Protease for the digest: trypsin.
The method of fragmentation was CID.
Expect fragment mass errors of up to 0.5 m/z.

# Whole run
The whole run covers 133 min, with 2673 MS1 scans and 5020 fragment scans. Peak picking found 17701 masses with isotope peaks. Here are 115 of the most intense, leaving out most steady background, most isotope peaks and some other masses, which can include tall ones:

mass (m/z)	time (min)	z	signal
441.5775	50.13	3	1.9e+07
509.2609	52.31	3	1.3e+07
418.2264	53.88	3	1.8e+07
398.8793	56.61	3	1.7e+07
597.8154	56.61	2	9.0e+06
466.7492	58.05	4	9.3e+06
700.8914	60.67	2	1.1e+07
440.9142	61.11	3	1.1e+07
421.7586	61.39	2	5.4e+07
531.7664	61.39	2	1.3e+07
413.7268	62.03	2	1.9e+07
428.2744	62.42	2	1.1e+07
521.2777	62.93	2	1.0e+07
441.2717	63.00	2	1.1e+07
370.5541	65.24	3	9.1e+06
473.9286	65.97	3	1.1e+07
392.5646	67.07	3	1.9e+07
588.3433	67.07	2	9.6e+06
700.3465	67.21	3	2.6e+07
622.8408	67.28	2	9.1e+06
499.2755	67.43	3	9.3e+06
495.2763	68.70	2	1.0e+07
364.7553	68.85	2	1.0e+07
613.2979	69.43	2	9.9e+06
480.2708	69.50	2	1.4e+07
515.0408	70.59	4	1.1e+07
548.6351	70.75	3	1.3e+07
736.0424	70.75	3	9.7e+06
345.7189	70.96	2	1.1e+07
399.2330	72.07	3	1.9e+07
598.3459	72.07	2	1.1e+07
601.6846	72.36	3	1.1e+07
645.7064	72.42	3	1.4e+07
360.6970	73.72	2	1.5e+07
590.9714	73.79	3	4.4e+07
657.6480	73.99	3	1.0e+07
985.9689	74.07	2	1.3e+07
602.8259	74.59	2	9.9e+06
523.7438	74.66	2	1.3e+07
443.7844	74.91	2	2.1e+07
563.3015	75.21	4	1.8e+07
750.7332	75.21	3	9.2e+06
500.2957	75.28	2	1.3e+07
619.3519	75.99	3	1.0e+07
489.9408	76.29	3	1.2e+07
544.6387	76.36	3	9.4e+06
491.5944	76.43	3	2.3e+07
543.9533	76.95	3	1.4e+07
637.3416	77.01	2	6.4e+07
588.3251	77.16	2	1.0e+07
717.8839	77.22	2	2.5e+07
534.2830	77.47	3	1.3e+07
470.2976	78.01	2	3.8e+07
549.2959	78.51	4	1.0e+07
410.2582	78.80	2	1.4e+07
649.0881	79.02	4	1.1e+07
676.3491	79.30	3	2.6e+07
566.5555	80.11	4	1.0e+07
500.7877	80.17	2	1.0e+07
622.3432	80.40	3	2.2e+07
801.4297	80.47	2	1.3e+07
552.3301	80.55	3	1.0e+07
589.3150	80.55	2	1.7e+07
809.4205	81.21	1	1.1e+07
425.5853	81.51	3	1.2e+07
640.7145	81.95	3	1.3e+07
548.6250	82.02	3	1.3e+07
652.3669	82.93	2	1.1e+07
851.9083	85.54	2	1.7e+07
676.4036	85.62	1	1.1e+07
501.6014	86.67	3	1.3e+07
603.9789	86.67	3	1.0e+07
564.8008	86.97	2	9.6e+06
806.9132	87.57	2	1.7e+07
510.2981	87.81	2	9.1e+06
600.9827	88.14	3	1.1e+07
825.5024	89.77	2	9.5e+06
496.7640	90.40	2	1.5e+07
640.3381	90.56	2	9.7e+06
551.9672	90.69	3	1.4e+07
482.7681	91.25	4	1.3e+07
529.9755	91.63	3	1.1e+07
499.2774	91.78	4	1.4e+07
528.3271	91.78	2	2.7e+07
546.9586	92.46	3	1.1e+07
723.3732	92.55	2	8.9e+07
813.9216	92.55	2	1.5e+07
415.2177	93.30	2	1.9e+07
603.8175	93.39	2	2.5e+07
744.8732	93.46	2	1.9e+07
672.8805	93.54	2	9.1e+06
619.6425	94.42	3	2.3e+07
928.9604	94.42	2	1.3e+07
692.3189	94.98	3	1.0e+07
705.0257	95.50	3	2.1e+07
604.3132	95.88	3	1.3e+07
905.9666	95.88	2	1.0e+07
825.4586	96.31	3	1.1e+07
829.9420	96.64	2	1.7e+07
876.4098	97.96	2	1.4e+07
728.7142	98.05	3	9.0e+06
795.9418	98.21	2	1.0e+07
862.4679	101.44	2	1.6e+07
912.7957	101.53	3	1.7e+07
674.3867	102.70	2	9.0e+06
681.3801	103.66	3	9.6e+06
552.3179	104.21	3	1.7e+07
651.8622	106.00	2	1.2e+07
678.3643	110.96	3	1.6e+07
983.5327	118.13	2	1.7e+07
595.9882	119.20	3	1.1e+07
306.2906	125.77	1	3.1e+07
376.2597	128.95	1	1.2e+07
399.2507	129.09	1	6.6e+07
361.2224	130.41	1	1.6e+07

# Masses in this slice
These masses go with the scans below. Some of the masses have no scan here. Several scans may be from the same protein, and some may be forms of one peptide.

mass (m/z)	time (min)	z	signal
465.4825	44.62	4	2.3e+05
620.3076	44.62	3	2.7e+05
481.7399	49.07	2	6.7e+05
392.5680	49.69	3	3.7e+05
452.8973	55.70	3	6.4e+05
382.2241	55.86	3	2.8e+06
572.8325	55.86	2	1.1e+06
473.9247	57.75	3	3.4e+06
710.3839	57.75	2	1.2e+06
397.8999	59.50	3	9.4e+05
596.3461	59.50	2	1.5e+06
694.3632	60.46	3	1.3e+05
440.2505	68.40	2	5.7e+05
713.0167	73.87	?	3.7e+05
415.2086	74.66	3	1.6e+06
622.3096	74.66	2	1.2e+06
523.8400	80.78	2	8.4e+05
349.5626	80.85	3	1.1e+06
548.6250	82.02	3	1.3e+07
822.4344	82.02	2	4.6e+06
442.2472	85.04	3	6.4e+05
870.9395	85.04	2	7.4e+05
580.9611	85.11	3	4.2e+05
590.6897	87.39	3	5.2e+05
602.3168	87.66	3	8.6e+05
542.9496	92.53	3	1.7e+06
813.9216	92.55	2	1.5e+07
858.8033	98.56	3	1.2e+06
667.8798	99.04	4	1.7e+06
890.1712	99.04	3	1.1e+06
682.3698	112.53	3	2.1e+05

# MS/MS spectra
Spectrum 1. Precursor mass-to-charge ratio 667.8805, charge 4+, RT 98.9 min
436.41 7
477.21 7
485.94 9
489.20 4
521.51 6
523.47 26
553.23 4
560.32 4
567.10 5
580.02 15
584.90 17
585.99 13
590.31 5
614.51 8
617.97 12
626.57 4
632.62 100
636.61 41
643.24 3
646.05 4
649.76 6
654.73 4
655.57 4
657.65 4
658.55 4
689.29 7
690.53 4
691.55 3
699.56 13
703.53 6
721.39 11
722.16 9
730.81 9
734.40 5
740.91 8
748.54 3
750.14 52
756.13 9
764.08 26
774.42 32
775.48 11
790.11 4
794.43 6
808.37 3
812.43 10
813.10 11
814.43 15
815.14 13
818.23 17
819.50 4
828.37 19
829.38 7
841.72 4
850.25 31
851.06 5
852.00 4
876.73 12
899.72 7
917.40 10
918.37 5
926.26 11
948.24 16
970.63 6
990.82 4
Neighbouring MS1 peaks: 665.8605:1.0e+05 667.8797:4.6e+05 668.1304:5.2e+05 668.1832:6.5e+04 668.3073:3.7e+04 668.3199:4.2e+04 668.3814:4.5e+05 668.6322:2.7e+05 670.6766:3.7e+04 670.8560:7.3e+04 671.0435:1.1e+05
Suggested sequence: ALLKGYGAPVAEGVAILKVEEAEAAAK
Probability correct: 99%
Assigned peaks: 485.94 b10++, 489.20 y5, 523.47 y10++, 560.32 y6, 580.02 y11++, 584.90 b18+++, 617.97 b19+++, 632.62 y19+++, 636.61 y12++, 689.29 y7, 699.56 b15++, 721.39 y14++, 750.14 y15++, 756.13 b16++, 774.42 b8, 775.48 b8 M+1, 812.43 b17++, 814.43 y16++, 818.23 y8, 850.25 y17++, 876.73 b18++, 917.40 y9, 918.37 y9 M+1, 926.26 b19++, 948.24 y19++, 970.63 b10

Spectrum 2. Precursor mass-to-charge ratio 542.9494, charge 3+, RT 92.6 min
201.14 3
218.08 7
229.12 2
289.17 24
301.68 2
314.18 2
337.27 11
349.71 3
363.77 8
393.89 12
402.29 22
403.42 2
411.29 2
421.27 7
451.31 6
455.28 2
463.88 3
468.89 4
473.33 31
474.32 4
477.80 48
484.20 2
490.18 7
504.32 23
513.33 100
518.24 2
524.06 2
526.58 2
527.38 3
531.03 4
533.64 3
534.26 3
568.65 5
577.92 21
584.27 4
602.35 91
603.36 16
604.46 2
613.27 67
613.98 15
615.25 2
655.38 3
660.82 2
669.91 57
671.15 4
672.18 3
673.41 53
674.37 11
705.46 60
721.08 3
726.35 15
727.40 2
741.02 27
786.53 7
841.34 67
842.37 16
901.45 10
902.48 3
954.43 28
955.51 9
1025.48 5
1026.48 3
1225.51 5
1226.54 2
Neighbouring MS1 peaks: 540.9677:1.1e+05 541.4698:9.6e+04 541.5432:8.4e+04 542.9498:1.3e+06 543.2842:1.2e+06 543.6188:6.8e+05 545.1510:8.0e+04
Suggested sequence: [-17.0265]-QTDRELDLAEALAAK
Probability correct: 99%
Assigned peaks: 201.14 y2-NH3, 218.08 y2, 289.17 y3, 301.68 y6++, 337.27 y7++, 363.77 b6++, 393.89 y8++, 402.29 y4, 403.42 y4 M+1, 421.27 b7++, 451.31 y9++, 455.28 y5-H2O, 473.33 y5, 474.32 y5 M+1, 477.80 b8++, 484.20 b4, 504.32 b9-H2O++, 513.33 b9++, 577.92 b10++, 584.27 y6-H2O, 602.35 y6, 603.36 y6 M+1, 613.27 b5 or b11++, 655.38 y7-H2O, 669.91 b12++, 673.41 y7, 674.37 y7 M+1, 705.46 b13++, 726.35 b6, 727.40 b6 M+1, 741.02 b14++, 786.53 y8, 841.34 b7, 842.37 b7 M+1, 901.45 y9, 902.48 y9 M+1, 954.43 b8, 955.51 b8 M+1, 1025.48 b9, 1026.48 b9 M+1, 1225.51 b11, 1226.54 b11 M+1

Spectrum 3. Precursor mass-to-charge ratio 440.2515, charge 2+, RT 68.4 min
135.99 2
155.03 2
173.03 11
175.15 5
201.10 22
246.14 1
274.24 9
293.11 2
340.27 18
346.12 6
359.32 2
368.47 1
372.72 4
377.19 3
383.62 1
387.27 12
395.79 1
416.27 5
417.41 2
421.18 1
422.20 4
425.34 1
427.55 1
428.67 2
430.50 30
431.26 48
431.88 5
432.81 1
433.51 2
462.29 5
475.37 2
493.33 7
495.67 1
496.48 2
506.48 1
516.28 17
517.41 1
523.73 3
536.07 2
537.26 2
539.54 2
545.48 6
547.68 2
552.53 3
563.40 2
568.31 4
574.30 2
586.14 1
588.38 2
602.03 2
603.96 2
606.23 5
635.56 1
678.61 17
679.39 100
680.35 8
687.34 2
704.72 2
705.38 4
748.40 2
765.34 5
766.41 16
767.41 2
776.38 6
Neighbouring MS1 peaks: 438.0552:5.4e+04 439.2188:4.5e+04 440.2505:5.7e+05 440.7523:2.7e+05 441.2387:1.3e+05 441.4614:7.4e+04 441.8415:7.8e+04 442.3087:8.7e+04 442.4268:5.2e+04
Suggested sequence: LSYELVR
Probability correct: 98%
Assigned peaks: 135.99 immonium Y, 173.03 a2, 175.15 y1, 201.10 b2, 274.24 y2, 340.27 y5++, 346.12 b3-H2O, 387.27 y3, 431.26 prec-H2O++, 475.37 b4-H2O, 493.33 b4, 516.28 y4, 517.41 y4 M+1, 588.38 b5-H2O, 606.23 b5, 679.39 y5, 680.35 y5 M+1, 687.34 b6-H2O, 705.38 b6, 748.40 y6-H2O, 766.41 y6, 767.41 y6 M+1

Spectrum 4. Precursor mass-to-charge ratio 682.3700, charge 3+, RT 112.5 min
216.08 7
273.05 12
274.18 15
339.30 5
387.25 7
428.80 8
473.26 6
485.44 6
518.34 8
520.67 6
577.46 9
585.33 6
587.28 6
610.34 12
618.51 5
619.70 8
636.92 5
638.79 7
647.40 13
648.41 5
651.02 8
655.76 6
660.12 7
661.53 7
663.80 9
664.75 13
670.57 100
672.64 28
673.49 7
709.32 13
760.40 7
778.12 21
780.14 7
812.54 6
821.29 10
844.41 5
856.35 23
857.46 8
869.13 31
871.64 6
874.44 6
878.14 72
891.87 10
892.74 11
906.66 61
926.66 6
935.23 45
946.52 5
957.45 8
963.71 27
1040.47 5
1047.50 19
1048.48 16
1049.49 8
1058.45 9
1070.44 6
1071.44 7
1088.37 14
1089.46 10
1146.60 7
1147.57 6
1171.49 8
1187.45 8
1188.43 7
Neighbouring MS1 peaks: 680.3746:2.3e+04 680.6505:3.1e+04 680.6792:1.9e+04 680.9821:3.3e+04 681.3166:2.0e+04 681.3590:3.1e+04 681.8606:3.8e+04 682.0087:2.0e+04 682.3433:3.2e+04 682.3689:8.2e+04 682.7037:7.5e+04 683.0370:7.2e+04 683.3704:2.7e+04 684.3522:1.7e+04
Suggested sequence: LGDTTVKELTIFVHSLGGGT
Probability correct: 99%
Assigned peaks: 216.08 y3-H2O, 273.05 y4-H2O, 387.25 b4, 473.26 y6-H2O, 577.46 b11-H2O++, 587.28 b6, 610.34 y7-H2O, 660.12 b12++, 709.32 b13++ or y8-H2O, 778.12 b14++, 844.41 b8, 856.35 y9-H2O, 857.46 y9-H2O M+1, 869.13 b16-H2O++, 874.44 y9, 878.14 b16++, 906.66 b17++, 935.23 b18++, 957.45 b9, 963.71 b19++, 1058.45 b10, 1088.37 y11, 1089.46 y11 M+1, 1171.49 b11

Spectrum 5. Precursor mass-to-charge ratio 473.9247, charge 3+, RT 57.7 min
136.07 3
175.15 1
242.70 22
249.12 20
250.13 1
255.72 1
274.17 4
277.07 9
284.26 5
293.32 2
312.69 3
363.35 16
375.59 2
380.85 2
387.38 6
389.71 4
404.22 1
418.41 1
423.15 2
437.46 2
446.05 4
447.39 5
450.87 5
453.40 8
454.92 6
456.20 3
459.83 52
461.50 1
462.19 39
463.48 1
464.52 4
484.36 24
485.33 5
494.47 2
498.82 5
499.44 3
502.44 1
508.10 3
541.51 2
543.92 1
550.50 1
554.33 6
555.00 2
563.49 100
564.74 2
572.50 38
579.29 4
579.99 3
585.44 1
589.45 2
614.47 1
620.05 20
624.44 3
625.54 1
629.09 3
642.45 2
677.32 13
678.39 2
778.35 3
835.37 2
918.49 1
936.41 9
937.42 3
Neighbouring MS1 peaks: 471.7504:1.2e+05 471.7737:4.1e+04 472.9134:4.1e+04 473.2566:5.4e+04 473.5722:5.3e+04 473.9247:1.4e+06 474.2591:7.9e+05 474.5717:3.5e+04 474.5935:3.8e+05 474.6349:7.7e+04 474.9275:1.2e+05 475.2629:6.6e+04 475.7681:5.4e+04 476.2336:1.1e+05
Suggested sequence: YLERDTGTPLVR
Probability correct: 99%
Assigned peaks: 242.70 y4++, 249.12 a2, 274.17 y2, 277.07 b2, 312.69 y6-H2O++, 363.35 y7-H2O++, 387.38 y3, 389.71 b6++, 459.83 b8-H2O++, 484.36 y4, 485.33 y4 M+1, 498.82 y9-H2O++, 563.49 y10-H2O++, 572.50 y10++, 620.05 y11-H2O++, 629.09 y11++, 642.45 y6, 677.32 b5, 678.39 b5 M+1, 778.35 b6, 835.37 b7, 936.41 b8, 937.42 b8 M+1

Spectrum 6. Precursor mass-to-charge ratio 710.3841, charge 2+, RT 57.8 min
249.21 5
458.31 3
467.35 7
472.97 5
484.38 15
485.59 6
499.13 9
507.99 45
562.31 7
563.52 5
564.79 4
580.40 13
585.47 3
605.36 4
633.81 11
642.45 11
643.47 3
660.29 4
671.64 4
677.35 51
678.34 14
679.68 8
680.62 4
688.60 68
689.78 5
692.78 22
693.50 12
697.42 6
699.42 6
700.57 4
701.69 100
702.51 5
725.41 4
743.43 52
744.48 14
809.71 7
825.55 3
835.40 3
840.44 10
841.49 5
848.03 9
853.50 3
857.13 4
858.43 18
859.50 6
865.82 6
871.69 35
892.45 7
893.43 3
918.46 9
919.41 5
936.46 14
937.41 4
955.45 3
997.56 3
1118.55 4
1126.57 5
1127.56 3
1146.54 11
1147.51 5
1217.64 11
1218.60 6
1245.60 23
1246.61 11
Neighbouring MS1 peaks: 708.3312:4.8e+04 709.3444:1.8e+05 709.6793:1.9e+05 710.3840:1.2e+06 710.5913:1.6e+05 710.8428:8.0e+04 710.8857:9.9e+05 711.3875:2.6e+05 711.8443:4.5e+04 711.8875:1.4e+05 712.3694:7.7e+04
The same neutral mass as scan 5, in a different charge state and at about the same time. Shared peaks include that scan's b5, b7, b8, y4 and y6.
Suggested sequence: YLERDTGTPLVR
Probability correct: 99%
Assigned peaks: 249.21 a2, 467.35 y4-NH3, 484.38 y4, 507.99 y9++, 562.31 b4, 585.47 y5, 642.45 y6, 643.47 y6 M+1, 660.29 b5-NH3, 677.35 b5, 678.34 b5 M+1, 701.69 prec-H2O++, 725.41 y7-H2O, 743.43 y7, 744.48 y7 M+1, 835.40 b7, 840.44 y8-H2O, 858.43 y8, 859.50 y8 M+1, 918.46 b8-H2O, 936.46 b8, 937.41 b8 M+1, 997.56 y9-NH3, 1118.55 a10, 1126.57 y10-NH3, 1127.56 y10-NH3 M+1, 1146.54 b10, 1147.51 b10 M+1, 1217.64 a11, 1245.60 b11, 1246.61 b11 M+1

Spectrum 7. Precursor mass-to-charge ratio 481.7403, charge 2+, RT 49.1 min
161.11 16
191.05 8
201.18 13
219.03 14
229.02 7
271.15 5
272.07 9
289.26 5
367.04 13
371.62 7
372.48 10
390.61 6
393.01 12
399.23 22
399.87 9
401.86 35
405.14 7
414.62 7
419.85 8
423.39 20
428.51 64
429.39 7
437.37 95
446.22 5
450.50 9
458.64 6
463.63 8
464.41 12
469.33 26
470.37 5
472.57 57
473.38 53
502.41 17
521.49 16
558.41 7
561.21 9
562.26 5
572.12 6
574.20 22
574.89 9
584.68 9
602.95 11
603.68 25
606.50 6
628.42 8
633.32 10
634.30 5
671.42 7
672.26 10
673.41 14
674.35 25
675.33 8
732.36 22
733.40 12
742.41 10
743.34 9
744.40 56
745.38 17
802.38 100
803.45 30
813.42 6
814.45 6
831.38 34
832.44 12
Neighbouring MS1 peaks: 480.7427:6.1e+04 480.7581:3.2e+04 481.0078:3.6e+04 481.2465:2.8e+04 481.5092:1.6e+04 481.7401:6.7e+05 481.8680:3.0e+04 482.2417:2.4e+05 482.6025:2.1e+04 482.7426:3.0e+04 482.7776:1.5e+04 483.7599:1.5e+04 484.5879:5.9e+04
Suggested sequence: MSADRLQAA
Probability correct: 99%
Assigned peaks: 161.11 y2, 191.05 a2, 219.03 b2, 271.15 y3-H2O, 272.07 b3-H2O, 289.26 y3, 401.86 b7++, 405.14 b4, 437.37 b8++, 472.57 prec-H2O++, 558.41 y5, 561.21 b5, 673.41 y6, 674.35 b6, 675.33 b6 M+1, 744.40 y7, 745.38 y7 M+1, 802.38 b7, 803.45 b7 M+1, 813.42 y8-H2O, 814.45 y8-NH3, 831.38 y8, 832.44 y8 M+1

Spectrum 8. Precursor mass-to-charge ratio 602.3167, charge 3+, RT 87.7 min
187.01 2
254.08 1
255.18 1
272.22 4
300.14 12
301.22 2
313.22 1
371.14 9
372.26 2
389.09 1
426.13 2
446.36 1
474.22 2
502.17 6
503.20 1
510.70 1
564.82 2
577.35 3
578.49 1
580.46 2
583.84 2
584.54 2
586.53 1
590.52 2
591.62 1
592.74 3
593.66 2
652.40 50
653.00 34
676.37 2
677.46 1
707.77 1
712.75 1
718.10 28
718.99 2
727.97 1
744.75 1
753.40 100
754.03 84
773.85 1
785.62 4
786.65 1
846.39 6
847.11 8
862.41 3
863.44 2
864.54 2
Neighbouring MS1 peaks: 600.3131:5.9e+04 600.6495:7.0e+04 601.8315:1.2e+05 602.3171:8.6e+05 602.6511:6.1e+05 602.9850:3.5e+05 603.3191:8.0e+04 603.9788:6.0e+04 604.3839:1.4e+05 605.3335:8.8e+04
Suggested sequence: IWAMPVSRPYMLNAR
Probability correct: 90%
Assigned peaks: 272.22 a2, 300.14 b2, 371.14 b3, 372.26 b3 M+1, 502.17 b4, 503.20 b4 M+1, 564.82 y14+++, 652.40 y11++, 718.10 y12++, 753.40 y13++, 846.39 y14++

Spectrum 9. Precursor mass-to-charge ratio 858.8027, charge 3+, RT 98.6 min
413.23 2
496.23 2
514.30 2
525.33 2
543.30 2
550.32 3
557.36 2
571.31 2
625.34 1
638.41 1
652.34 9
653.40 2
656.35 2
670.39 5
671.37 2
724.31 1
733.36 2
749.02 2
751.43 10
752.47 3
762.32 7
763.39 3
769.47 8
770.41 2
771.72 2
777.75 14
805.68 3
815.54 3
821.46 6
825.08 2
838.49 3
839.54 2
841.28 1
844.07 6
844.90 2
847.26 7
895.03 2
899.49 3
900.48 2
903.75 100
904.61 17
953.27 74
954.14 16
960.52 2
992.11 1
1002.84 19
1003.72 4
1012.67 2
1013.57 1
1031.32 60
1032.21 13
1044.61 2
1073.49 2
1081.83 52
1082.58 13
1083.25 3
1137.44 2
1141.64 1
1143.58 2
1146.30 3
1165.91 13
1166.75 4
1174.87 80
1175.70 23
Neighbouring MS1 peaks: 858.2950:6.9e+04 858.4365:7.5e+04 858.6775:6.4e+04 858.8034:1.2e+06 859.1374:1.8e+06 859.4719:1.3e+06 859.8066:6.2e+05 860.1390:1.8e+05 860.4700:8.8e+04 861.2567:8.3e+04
Suggested sequence: IIGETGVVPVINQIELHPDFQQK
Probability correct: 99%
Assigned peaks: 413.23 b4, 496.23 b5-H2O, 550.32 y4, 652.34 b7-H2O or b13-H2O++, 670.39 b7, 671.37 b7 M+1, 749.02 y12++, 751.43 b8-H2O, 752.47 b8-H2O M+1, 762.32 y6, 763.39 y6 M+1, 769.47 b8, 770.41 b8 M+1, 777.75 y21-H2O+++ or y21-NH3+++, 805.68 y13++, 899.49 y7, 900.48 y7 M+1, 903.75 y15++, 953.27 y16++, 1002.84 y17++, 1012.67 y8, 1013.57 y8 M+1, 1031.32 y18++, 1081.83 y19++, 1146.30 y20++, 1165.91 y21-H2O++, 1174.87 y21++

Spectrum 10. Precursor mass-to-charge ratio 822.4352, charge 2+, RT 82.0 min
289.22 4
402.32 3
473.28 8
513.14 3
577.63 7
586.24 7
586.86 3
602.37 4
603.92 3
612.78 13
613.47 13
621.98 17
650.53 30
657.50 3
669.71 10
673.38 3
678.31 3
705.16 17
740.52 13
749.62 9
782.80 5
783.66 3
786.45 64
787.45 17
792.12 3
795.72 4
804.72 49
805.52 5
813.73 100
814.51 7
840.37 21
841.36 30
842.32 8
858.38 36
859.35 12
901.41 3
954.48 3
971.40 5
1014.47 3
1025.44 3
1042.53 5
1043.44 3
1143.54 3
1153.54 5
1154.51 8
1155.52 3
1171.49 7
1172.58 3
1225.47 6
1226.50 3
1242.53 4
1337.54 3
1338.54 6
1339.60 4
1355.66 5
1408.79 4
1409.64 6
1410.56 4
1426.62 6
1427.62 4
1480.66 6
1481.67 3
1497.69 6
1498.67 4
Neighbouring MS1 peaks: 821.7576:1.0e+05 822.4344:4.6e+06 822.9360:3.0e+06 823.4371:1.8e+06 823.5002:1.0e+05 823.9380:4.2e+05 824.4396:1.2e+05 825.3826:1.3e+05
Against scan 2, this peptide measures about 17.03 Da heavier. Shared peaks include scan 2's y3, y4, y5, y7, y8 and y9. Shifted by that mass: that scan's b7 to 858.38, b8 to 971.40, b9 to 1042.53, b11 to 1242.53.
Suggested sequence: QTDRELDLAEALAAK
Probability correct: 99%
Assigned peaks: 289.22 y3, 402.32 y4, 473.28 y5, 612.78 b11-H2O++, 621.98 b11++, 650.53 y12++, 673.38 y7, 740.52 b14-H2O++, 749.62 b14++ or y14-H2O++, 786.45 y8, 787.45 y8 M+1, 813.73 prec-H2O++, 840.37 b7-H2O, 841.36 b7-NH3, 842.32 b7-NH3 M+1, 858.38 b7, 859.35 b7 M+1, 901.41 y9, 954.48 b8-NH3, 971.40 b8, 1025.44 b9-NH3, 1042.53 b9, 1043.44 b9 M+1, 1153.54 b10-H2O, 1154.51 b10-NH3, 1155.52 b10-NH3 M+1, 1171.49 b10, 1172.58 b10 M+1, 1225.47 b11-NH3, 1226.50 b11-NH3 M+1, 1242.53 b11, 1337.54 b12-H2O, 1338.54 b12-NH3, 1339.60 b12-NH3 M+1, 1355.66 b12, 1408.79 b13-H2O, 1409.64 b13-NH3, 1410.56 b13-NH3 M+1, 1426.62 b13, 1427.62 b13 M+1, 1480.66 b14-NH3, 1481.67 b14-NH3 M+1

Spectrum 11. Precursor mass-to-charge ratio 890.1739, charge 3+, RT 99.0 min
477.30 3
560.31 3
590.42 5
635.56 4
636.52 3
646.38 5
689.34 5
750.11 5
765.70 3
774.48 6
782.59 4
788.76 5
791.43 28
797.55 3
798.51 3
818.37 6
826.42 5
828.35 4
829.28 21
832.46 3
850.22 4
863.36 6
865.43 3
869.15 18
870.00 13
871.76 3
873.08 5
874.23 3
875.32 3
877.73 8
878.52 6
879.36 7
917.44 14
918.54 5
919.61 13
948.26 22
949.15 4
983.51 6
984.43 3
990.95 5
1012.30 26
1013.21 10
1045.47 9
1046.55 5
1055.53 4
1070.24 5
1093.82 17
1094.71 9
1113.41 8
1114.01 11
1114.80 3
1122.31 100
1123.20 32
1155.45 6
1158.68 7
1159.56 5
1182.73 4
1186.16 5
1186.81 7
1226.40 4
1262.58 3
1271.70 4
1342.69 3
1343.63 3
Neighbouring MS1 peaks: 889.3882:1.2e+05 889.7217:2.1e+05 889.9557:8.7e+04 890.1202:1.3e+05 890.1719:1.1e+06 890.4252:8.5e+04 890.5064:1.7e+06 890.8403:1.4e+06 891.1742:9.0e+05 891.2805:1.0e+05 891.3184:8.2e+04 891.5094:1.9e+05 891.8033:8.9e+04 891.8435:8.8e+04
Same neutral mass as scan 1, in a different charge state and at about the same time. The peaks in common include scan 1's b8, y6, y7, y8, y9, y15++ and y19++.
Suggested sequence: ALLKGYGAPVAEGVAILKVEEAEAAAK
Probability correct: 99%
Assigned peaks: 560.31 y6, 646.38 b6, 689.34 y7, 750.11 y15++, 774.48 b8, 791.43 y24+++, 818.37 y8, 917.44 y9, 918.54 y9 M+1, 948.26 y19++, 983.51 y20++, 1012.30 y21++, 1045.47 y10, 1046.55 y10 M+1, 1093.82 y22++, 1122.31 y23++, 1158.68 y11, 1159.56 y11 M+1, 1186.16 y24++, 1271.70 y12, 1342.69 y13, 1343.63 y13 M+1

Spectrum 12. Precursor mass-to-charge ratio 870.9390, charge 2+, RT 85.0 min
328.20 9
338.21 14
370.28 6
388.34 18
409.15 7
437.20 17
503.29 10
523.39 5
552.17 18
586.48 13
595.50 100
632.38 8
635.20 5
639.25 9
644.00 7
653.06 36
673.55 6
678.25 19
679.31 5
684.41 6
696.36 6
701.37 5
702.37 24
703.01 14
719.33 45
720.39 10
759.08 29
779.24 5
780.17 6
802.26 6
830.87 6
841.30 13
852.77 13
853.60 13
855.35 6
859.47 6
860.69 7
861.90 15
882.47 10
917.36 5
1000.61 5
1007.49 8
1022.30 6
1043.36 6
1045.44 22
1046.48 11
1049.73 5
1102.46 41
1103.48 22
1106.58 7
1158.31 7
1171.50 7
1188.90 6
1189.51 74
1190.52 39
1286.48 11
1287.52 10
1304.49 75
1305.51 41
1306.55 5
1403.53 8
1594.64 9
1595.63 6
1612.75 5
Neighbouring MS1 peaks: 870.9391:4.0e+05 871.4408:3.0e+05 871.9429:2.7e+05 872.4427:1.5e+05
Suggested sequence: KFDMIVSSMSITPER
Probability correct: 90%
Assigned peaks: 635.20 b5, 684.41 y6-H2O, 702.37 y6, 719.33 b13++, 861.90 prec-H2O++, 1007.49 y9, 1106.58 y10, 1594.64 y14-H2O, 1595.63 y14-H2O M+1, 1612.75 y14

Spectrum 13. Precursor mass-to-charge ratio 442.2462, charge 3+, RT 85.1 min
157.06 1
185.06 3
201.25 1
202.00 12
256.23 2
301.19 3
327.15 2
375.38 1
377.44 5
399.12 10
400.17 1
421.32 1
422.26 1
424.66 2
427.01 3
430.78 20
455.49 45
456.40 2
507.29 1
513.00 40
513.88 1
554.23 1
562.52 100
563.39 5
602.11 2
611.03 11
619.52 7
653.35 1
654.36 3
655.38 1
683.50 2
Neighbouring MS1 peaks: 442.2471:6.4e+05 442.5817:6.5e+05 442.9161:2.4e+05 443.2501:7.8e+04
Suggested sequence: SNVDGVAFLFKK
Probability correct: 99%
Assigned peaks: 185.06 b2-NH3, 202.00 b2, 301.19 b3, 377.44 y6++, 399.12 b4-NH3, 400.17 b4-NH3 M+1, 427.01 y7++, 455.49 y8++, 513.00 y9++, 562.52 y10++, 619.52 y11++

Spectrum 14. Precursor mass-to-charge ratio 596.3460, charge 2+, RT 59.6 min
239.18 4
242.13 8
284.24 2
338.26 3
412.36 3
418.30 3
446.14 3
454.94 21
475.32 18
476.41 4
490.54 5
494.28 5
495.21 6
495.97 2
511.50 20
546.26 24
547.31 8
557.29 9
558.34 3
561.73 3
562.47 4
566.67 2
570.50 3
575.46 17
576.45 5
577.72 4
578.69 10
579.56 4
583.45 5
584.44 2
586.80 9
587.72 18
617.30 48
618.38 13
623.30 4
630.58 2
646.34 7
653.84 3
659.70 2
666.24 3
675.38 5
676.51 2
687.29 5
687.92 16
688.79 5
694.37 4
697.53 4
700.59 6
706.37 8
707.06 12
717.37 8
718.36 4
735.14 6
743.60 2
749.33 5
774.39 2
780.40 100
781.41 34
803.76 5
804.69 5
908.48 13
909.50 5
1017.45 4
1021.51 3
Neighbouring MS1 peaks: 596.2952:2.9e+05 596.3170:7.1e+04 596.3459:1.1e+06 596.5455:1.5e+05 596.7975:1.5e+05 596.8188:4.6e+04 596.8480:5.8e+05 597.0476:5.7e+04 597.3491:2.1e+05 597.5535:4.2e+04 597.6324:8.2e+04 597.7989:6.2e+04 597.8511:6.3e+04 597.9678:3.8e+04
Suggested sequence: GILKYAAGGSVR
Probability correct: 99%
Assigned peaks: 284.24 b3, 412.36 b4, 418.30 y4, 454.94 y9++, 475.32 y5, 476.41 y5 M+1, 511.50 y10++, 546.26 y6, 557.29 b5-H2O, 575.46 b5, 576.45 b5 M+1, 617.30 y7, 618.38 y7 M+1, 646.34 b6, 717.37 b7, 718.36 b7 M+1, 774.39 b8, 780.40 y8, 781.41 y8 M+1, 908.48 y9, 909.50 y9 M+1, 1021.51 y10

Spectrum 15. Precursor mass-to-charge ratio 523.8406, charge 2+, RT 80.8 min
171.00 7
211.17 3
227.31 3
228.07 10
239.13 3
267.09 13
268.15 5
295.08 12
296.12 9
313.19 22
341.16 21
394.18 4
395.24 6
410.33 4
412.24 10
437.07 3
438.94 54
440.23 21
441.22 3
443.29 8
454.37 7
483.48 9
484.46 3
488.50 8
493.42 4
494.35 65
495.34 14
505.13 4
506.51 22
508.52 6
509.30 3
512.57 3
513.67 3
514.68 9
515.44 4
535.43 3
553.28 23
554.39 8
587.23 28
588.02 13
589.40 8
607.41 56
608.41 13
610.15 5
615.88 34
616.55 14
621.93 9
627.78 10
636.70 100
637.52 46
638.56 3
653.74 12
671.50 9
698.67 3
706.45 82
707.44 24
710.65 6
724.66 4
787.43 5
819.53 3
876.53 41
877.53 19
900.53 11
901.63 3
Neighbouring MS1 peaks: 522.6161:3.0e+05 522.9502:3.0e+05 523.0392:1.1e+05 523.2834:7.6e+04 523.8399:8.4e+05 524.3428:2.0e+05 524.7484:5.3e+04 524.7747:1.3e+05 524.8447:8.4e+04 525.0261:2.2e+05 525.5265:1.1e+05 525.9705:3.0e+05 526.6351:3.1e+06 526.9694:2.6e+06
Suggested sequence: AVGLVLPHLK
Probability correct: 99%
Assigned peaks: 171.00 b2, 228.07 b3, 313.19 a4, 341.16 b4, 410.33 y7++, 412.24 a5, 438.94 y8++, 440.23 b5, 441.22 b5 M+1, 494.35 y4, 495.34 y4 M+1, 514.68 prec-H2O++, 535.43 b6-H2O, 553.28 b6, 554.39 b6 M+1, 607.41 y5, 608.41 y5 M+1, 706.45 y6, 707.44 y6 M+1, 787.43 b8, 819.53 y7, 876.53 y8, 877.53 y8 M+1, 900.53 b9, 901.63 b9 M+1

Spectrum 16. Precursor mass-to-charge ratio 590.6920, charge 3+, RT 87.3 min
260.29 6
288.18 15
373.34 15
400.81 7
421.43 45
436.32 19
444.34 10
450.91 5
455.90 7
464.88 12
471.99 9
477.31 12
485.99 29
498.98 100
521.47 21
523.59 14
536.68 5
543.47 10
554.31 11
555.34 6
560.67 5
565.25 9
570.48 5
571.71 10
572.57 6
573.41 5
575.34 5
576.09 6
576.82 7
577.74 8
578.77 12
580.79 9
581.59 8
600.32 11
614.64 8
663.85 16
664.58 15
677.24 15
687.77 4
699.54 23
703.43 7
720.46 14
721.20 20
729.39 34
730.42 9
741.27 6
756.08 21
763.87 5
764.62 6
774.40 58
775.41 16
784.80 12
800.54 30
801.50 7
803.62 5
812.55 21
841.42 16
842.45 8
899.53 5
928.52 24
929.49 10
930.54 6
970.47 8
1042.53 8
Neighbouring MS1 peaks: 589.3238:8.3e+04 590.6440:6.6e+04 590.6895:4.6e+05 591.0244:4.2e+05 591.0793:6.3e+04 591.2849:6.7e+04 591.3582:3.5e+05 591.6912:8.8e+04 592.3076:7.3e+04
Compared with scan 1, the neutral mass is about 898.44 Da lighter. Shared peaks include scan 1's b8, b10, b10++, b15++, b16++ and b17++. Moved by the same mass, divided by the ion's charge: scan 1's y17++ to 400.81 (y8++ here), y19++ to 498.98 (y10++ here).
Suggested sequence: ALLKGYGAPVAEGVAILK
Probability correct: 99%
Assigned peaks: 260.29 y2, 373.34 y3, 400.81 y8++, 436.32 b9++, 444.34 y4, 485.99 b10++, 498.98 y10++, 521.47 b11++, 543.47 y5, 600.32 y6, 614.64 b13++, 663.85 b14++ or y14-H2O++, 699.54 b15++, 703.43 b7, 729.39 y7, 730.42 y7 M+1, 756.08 b16++, 774.40 b8, 775.41 b8 M+1, 800.54 y8, 801.50 y8 M+1, 803.62 b17-H2O++, 812.55 b17++, 899.53 y9, 970.47 b10

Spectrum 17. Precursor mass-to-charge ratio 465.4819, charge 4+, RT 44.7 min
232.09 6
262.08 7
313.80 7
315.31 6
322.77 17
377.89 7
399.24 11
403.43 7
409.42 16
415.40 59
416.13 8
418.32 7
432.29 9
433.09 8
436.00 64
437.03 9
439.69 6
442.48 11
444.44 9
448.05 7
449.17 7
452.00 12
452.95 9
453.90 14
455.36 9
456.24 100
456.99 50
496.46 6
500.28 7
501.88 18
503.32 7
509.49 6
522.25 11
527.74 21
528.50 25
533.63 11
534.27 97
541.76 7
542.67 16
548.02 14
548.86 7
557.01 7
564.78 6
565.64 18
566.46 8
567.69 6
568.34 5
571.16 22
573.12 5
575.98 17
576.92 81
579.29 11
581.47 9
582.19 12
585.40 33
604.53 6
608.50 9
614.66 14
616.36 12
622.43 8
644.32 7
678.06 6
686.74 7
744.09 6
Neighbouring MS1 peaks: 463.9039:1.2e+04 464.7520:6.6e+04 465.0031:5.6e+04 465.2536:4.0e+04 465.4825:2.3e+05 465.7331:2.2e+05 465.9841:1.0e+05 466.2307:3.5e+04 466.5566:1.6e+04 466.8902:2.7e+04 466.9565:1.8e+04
Suggested sequence: MKLNEIKDNEGSTHSR
Probability correct: 99%
Assigned peaks: 232.09 a2, 262.08 y2, 322.77 y6++, 399.24 y3, 415.40 y11+++, 444.44 y8++, 500.28 y4, 501.88 y9++, 534.27 y14+++, 565.64 y10++, 576.92 y15+++, 608.50 b10++, 616.36 b5, 622.43 y11++, 644.32 y6, 744.09 y13++

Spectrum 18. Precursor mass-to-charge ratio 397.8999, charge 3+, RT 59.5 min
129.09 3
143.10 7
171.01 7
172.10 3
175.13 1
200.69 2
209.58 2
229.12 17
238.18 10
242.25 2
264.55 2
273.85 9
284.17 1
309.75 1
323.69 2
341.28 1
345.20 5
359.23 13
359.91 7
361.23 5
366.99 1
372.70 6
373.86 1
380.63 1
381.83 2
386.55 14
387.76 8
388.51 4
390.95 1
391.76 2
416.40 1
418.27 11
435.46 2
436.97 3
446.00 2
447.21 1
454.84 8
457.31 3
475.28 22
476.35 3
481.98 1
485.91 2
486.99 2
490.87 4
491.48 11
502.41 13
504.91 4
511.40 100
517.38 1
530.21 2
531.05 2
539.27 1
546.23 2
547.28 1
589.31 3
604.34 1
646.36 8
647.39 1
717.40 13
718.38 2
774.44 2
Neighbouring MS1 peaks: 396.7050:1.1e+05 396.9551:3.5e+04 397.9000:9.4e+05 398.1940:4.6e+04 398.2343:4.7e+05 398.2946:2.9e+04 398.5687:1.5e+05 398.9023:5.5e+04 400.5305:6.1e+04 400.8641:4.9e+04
The same neutral mass as scan 14, in a different charge state and at about the same time. Shared peaks include that scan's b6, b7, y4, y5, y9++ and y10++.
Suggested sequence: GILKYAAGGSVR
Probability correct: 99%
Assigned peaks: 143.10 a2, 171.01 b2, 238.18 y5++, 273.85 y6++, 359.23 b7++, 361.23 y3, 418.27 y4, 454.84 y9++, 457.31 y5-H2O, 475.28 y5, 476.35 y5 M+1, 502.41 y10-H2O++, 511.40 y10++, 646.36 b6, 647.39 b6 M+1, 717.40 b7, 718.38 b7 M+1

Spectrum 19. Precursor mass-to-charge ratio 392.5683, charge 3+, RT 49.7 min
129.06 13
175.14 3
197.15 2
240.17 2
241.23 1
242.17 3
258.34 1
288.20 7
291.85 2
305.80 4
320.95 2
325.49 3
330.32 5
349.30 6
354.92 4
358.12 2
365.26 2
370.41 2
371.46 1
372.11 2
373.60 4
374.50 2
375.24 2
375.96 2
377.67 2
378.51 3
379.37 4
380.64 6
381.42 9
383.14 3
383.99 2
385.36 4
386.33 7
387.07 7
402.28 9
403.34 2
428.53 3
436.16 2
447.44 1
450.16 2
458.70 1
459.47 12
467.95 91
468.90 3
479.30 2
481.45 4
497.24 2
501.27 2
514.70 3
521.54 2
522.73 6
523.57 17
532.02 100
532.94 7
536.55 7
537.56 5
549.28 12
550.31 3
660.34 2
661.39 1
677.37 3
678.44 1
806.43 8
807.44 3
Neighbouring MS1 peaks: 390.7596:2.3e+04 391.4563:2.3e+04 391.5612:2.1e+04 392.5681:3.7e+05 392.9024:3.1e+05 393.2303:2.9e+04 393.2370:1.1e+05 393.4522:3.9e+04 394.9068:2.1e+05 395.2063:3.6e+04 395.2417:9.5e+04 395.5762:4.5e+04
Suggested sequence: LKKEQFNLR
Probability correct: 99%
Assigned peaks: 175.14 y1, 242.17 b2, 288.20 y2, 370.41 b3, 402.28 y3, 403.34 y3 M+1, 467.95 y7++, 501.27 b8++, 532.02 y8++, 549.28 y4, 550.31 y4 M+1, 677.37 y5, 678.44 y5 M+1, 806.43 y6, 807.44 y6 M+1

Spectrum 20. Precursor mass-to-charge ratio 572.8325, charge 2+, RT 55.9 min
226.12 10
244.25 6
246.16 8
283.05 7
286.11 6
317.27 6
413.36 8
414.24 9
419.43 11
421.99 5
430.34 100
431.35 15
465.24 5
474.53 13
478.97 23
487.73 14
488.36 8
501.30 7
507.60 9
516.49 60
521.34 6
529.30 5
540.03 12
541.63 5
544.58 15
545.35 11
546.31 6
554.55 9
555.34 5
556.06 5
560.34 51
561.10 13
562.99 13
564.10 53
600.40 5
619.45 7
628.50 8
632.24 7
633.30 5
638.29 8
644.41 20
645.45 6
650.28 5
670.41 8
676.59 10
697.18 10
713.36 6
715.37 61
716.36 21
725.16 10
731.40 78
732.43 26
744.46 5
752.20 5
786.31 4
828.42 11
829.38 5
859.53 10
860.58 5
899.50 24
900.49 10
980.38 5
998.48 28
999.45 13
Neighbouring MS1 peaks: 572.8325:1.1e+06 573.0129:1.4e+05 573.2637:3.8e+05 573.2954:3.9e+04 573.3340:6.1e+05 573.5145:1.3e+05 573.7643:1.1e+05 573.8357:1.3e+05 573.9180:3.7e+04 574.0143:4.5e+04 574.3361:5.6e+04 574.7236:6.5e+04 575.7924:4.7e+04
Suggested sequence: IGDKSVDLAVK
Probability correct: 99%
Assigned peaks: 246.16 y2, 286.11 b3, 317.27 y3, 413.36 y4-NH3, 414.24 b4, 430.34 y4, 431.35 y4 M+1, 478.97 y9-H2O++, 487.73 y9++, 501.30 b5, 516.49 y10++, 545.35 y5, 564.10 prec-H2O++, 600.40 b6, 644.41 y6, 645.45 y6 M+1, 713.36 y7-H2O, 715.37 b7, 716.36 b7 M+1, 731.40 y7, 732.43 y7 M+1, 828.42 b8, 829.38 b8 M+1, 859.53 y8, 860.58 y8 M+1, 899.50 b9, 900.49 b9 M+1, 998.48 b10, 999.45 b10 M+1

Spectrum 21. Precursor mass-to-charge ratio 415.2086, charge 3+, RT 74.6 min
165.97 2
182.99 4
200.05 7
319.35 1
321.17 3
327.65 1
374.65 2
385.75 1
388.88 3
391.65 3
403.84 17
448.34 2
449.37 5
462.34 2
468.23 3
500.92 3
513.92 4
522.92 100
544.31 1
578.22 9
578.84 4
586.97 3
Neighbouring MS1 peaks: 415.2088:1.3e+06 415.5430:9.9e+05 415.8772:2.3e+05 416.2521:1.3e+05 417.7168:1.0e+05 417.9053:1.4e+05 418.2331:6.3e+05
Suggested sequence: AQFDKWFSSK
Probability correct: 99%
Assigned peaks: 182.99 b2-NH3, 200.05 b2, 321.17 y3, 388.88 b6++, 449.37 y7++, 468.23 y4, 513.92 y8-H2O++, 522.92 y8++, 578.22 y9-NH3++ or y9-H2O++, 586.97 y9++

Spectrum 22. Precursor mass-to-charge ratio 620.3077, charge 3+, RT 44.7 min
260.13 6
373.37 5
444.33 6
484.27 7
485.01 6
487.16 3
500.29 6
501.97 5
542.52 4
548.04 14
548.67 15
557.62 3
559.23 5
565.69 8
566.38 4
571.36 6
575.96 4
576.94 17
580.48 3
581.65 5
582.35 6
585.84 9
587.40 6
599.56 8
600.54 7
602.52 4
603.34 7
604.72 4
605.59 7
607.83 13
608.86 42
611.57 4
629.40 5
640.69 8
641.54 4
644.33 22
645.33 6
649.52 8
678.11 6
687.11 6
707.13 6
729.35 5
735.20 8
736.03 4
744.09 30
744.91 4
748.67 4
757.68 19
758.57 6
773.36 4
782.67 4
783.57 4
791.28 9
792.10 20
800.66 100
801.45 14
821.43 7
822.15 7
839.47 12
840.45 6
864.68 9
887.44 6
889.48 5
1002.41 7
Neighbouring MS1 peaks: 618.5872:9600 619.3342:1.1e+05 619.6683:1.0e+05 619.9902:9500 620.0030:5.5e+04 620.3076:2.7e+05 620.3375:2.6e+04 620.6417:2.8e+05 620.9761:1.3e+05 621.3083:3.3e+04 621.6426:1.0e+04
Same neutral mass as scan 17, in a different charge state and at about the same time. Recurring here: scan 17's y4, y6, y8++, y13++ and y15+++.
Suggested sequence: MKLNEIKDNEGSTHSR
Probability correct: 99%
Assigned peaks: 260.13 b2, 373.37 b3, 444.33 y8++, 500.29 y4, 576.94 y15+++, 587.40 y5, 599.56 b10-H2O++, 644.33 y6, 645.33 y6 M+1, 729.35 b6, 744.09 y13++, 773.36 y7, 800.66 y14++, 839.47 b7-H2O, 864.68 y15++, 887.44 y8, 1002.41 y9

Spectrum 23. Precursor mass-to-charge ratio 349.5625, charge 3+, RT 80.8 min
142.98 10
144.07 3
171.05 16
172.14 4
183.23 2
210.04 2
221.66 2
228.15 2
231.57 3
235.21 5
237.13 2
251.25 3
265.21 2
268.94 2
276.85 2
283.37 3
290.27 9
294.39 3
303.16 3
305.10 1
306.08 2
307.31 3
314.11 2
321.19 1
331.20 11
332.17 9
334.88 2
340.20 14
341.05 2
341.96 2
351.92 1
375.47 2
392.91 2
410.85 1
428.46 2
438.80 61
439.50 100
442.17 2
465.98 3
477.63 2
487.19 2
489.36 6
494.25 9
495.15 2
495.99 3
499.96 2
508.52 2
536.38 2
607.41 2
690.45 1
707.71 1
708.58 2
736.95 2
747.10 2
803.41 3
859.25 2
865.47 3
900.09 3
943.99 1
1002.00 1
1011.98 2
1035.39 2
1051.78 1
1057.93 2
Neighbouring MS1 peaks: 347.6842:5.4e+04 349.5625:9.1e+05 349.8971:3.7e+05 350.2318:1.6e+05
Same neutral mass as scan 15, at another charge and at about the same time. Recurring here: that scan's b2, y4 and y8++.
Suggested sequence: AVGLVLPHLK
Probability correct: 98%
Assigned peaks: 142.98 a2, 171.05 b2, 438.80 y8++, 494.25 y4, 495.15 y4 M+1

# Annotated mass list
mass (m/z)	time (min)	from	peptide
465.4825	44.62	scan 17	MKLNEIKDNEGSTHSR
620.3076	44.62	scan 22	MKLNEIKDNEGSTHSR
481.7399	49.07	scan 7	MSADRLQAA
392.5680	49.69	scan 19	LKKEQFNLR
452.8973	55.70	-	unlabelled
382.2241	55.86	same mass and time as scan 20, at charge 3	IGDKSVDLAVK
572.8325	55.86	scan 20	IGDKSVDLAVK
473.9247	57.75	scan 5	YLERDTGTPLVR
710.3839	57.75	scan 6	YLERDTGTPLVR
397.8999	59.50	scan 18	GILKYAAGGSVR
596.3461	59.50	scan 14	GILKYAAGGSVR
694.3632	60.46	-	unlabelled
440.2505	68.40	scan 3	LSYELVR
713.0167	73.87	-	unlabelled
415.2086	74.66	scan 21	AQFDKWFSSK
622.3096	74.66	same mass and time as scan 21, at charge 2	AQFDKWFSSK
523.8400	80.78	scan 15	AVGLVLPHLK
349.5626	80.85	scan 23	AVGLVLPHLK
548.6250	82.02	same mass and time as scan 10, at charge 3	QTDRELDLAEALAAK
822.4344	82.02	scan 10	QTDRELDLAEALAAK
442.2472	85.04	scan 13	SNVDGVAFLFKK
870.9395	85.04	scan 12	KFDMIVSSMSITPER
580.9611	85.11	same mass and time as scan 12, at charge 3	KFDMIVSSMSITPER
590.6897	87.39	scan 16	ALLKGYGAPVAEGVAILK
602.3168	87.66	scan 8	IWAMPVSRPYMLNAR
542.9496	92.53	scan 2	[-17.0265]-QTDRELDLAEALAAK
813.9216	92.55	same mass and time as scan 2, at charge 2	[-17.0265]-QTDRELDLAEALAAK
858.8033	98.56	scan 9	IIGETGVVPVINQIELHPDFQQK
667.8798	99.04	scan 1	ALLKGYGAPVAEGVAILKVEEAEAAAK
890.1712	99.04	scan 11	ALLKGYGAPVAEGVAILKVEEAEAAAK
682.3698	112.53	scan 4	LGDTTVKELTIFVHSLGGGT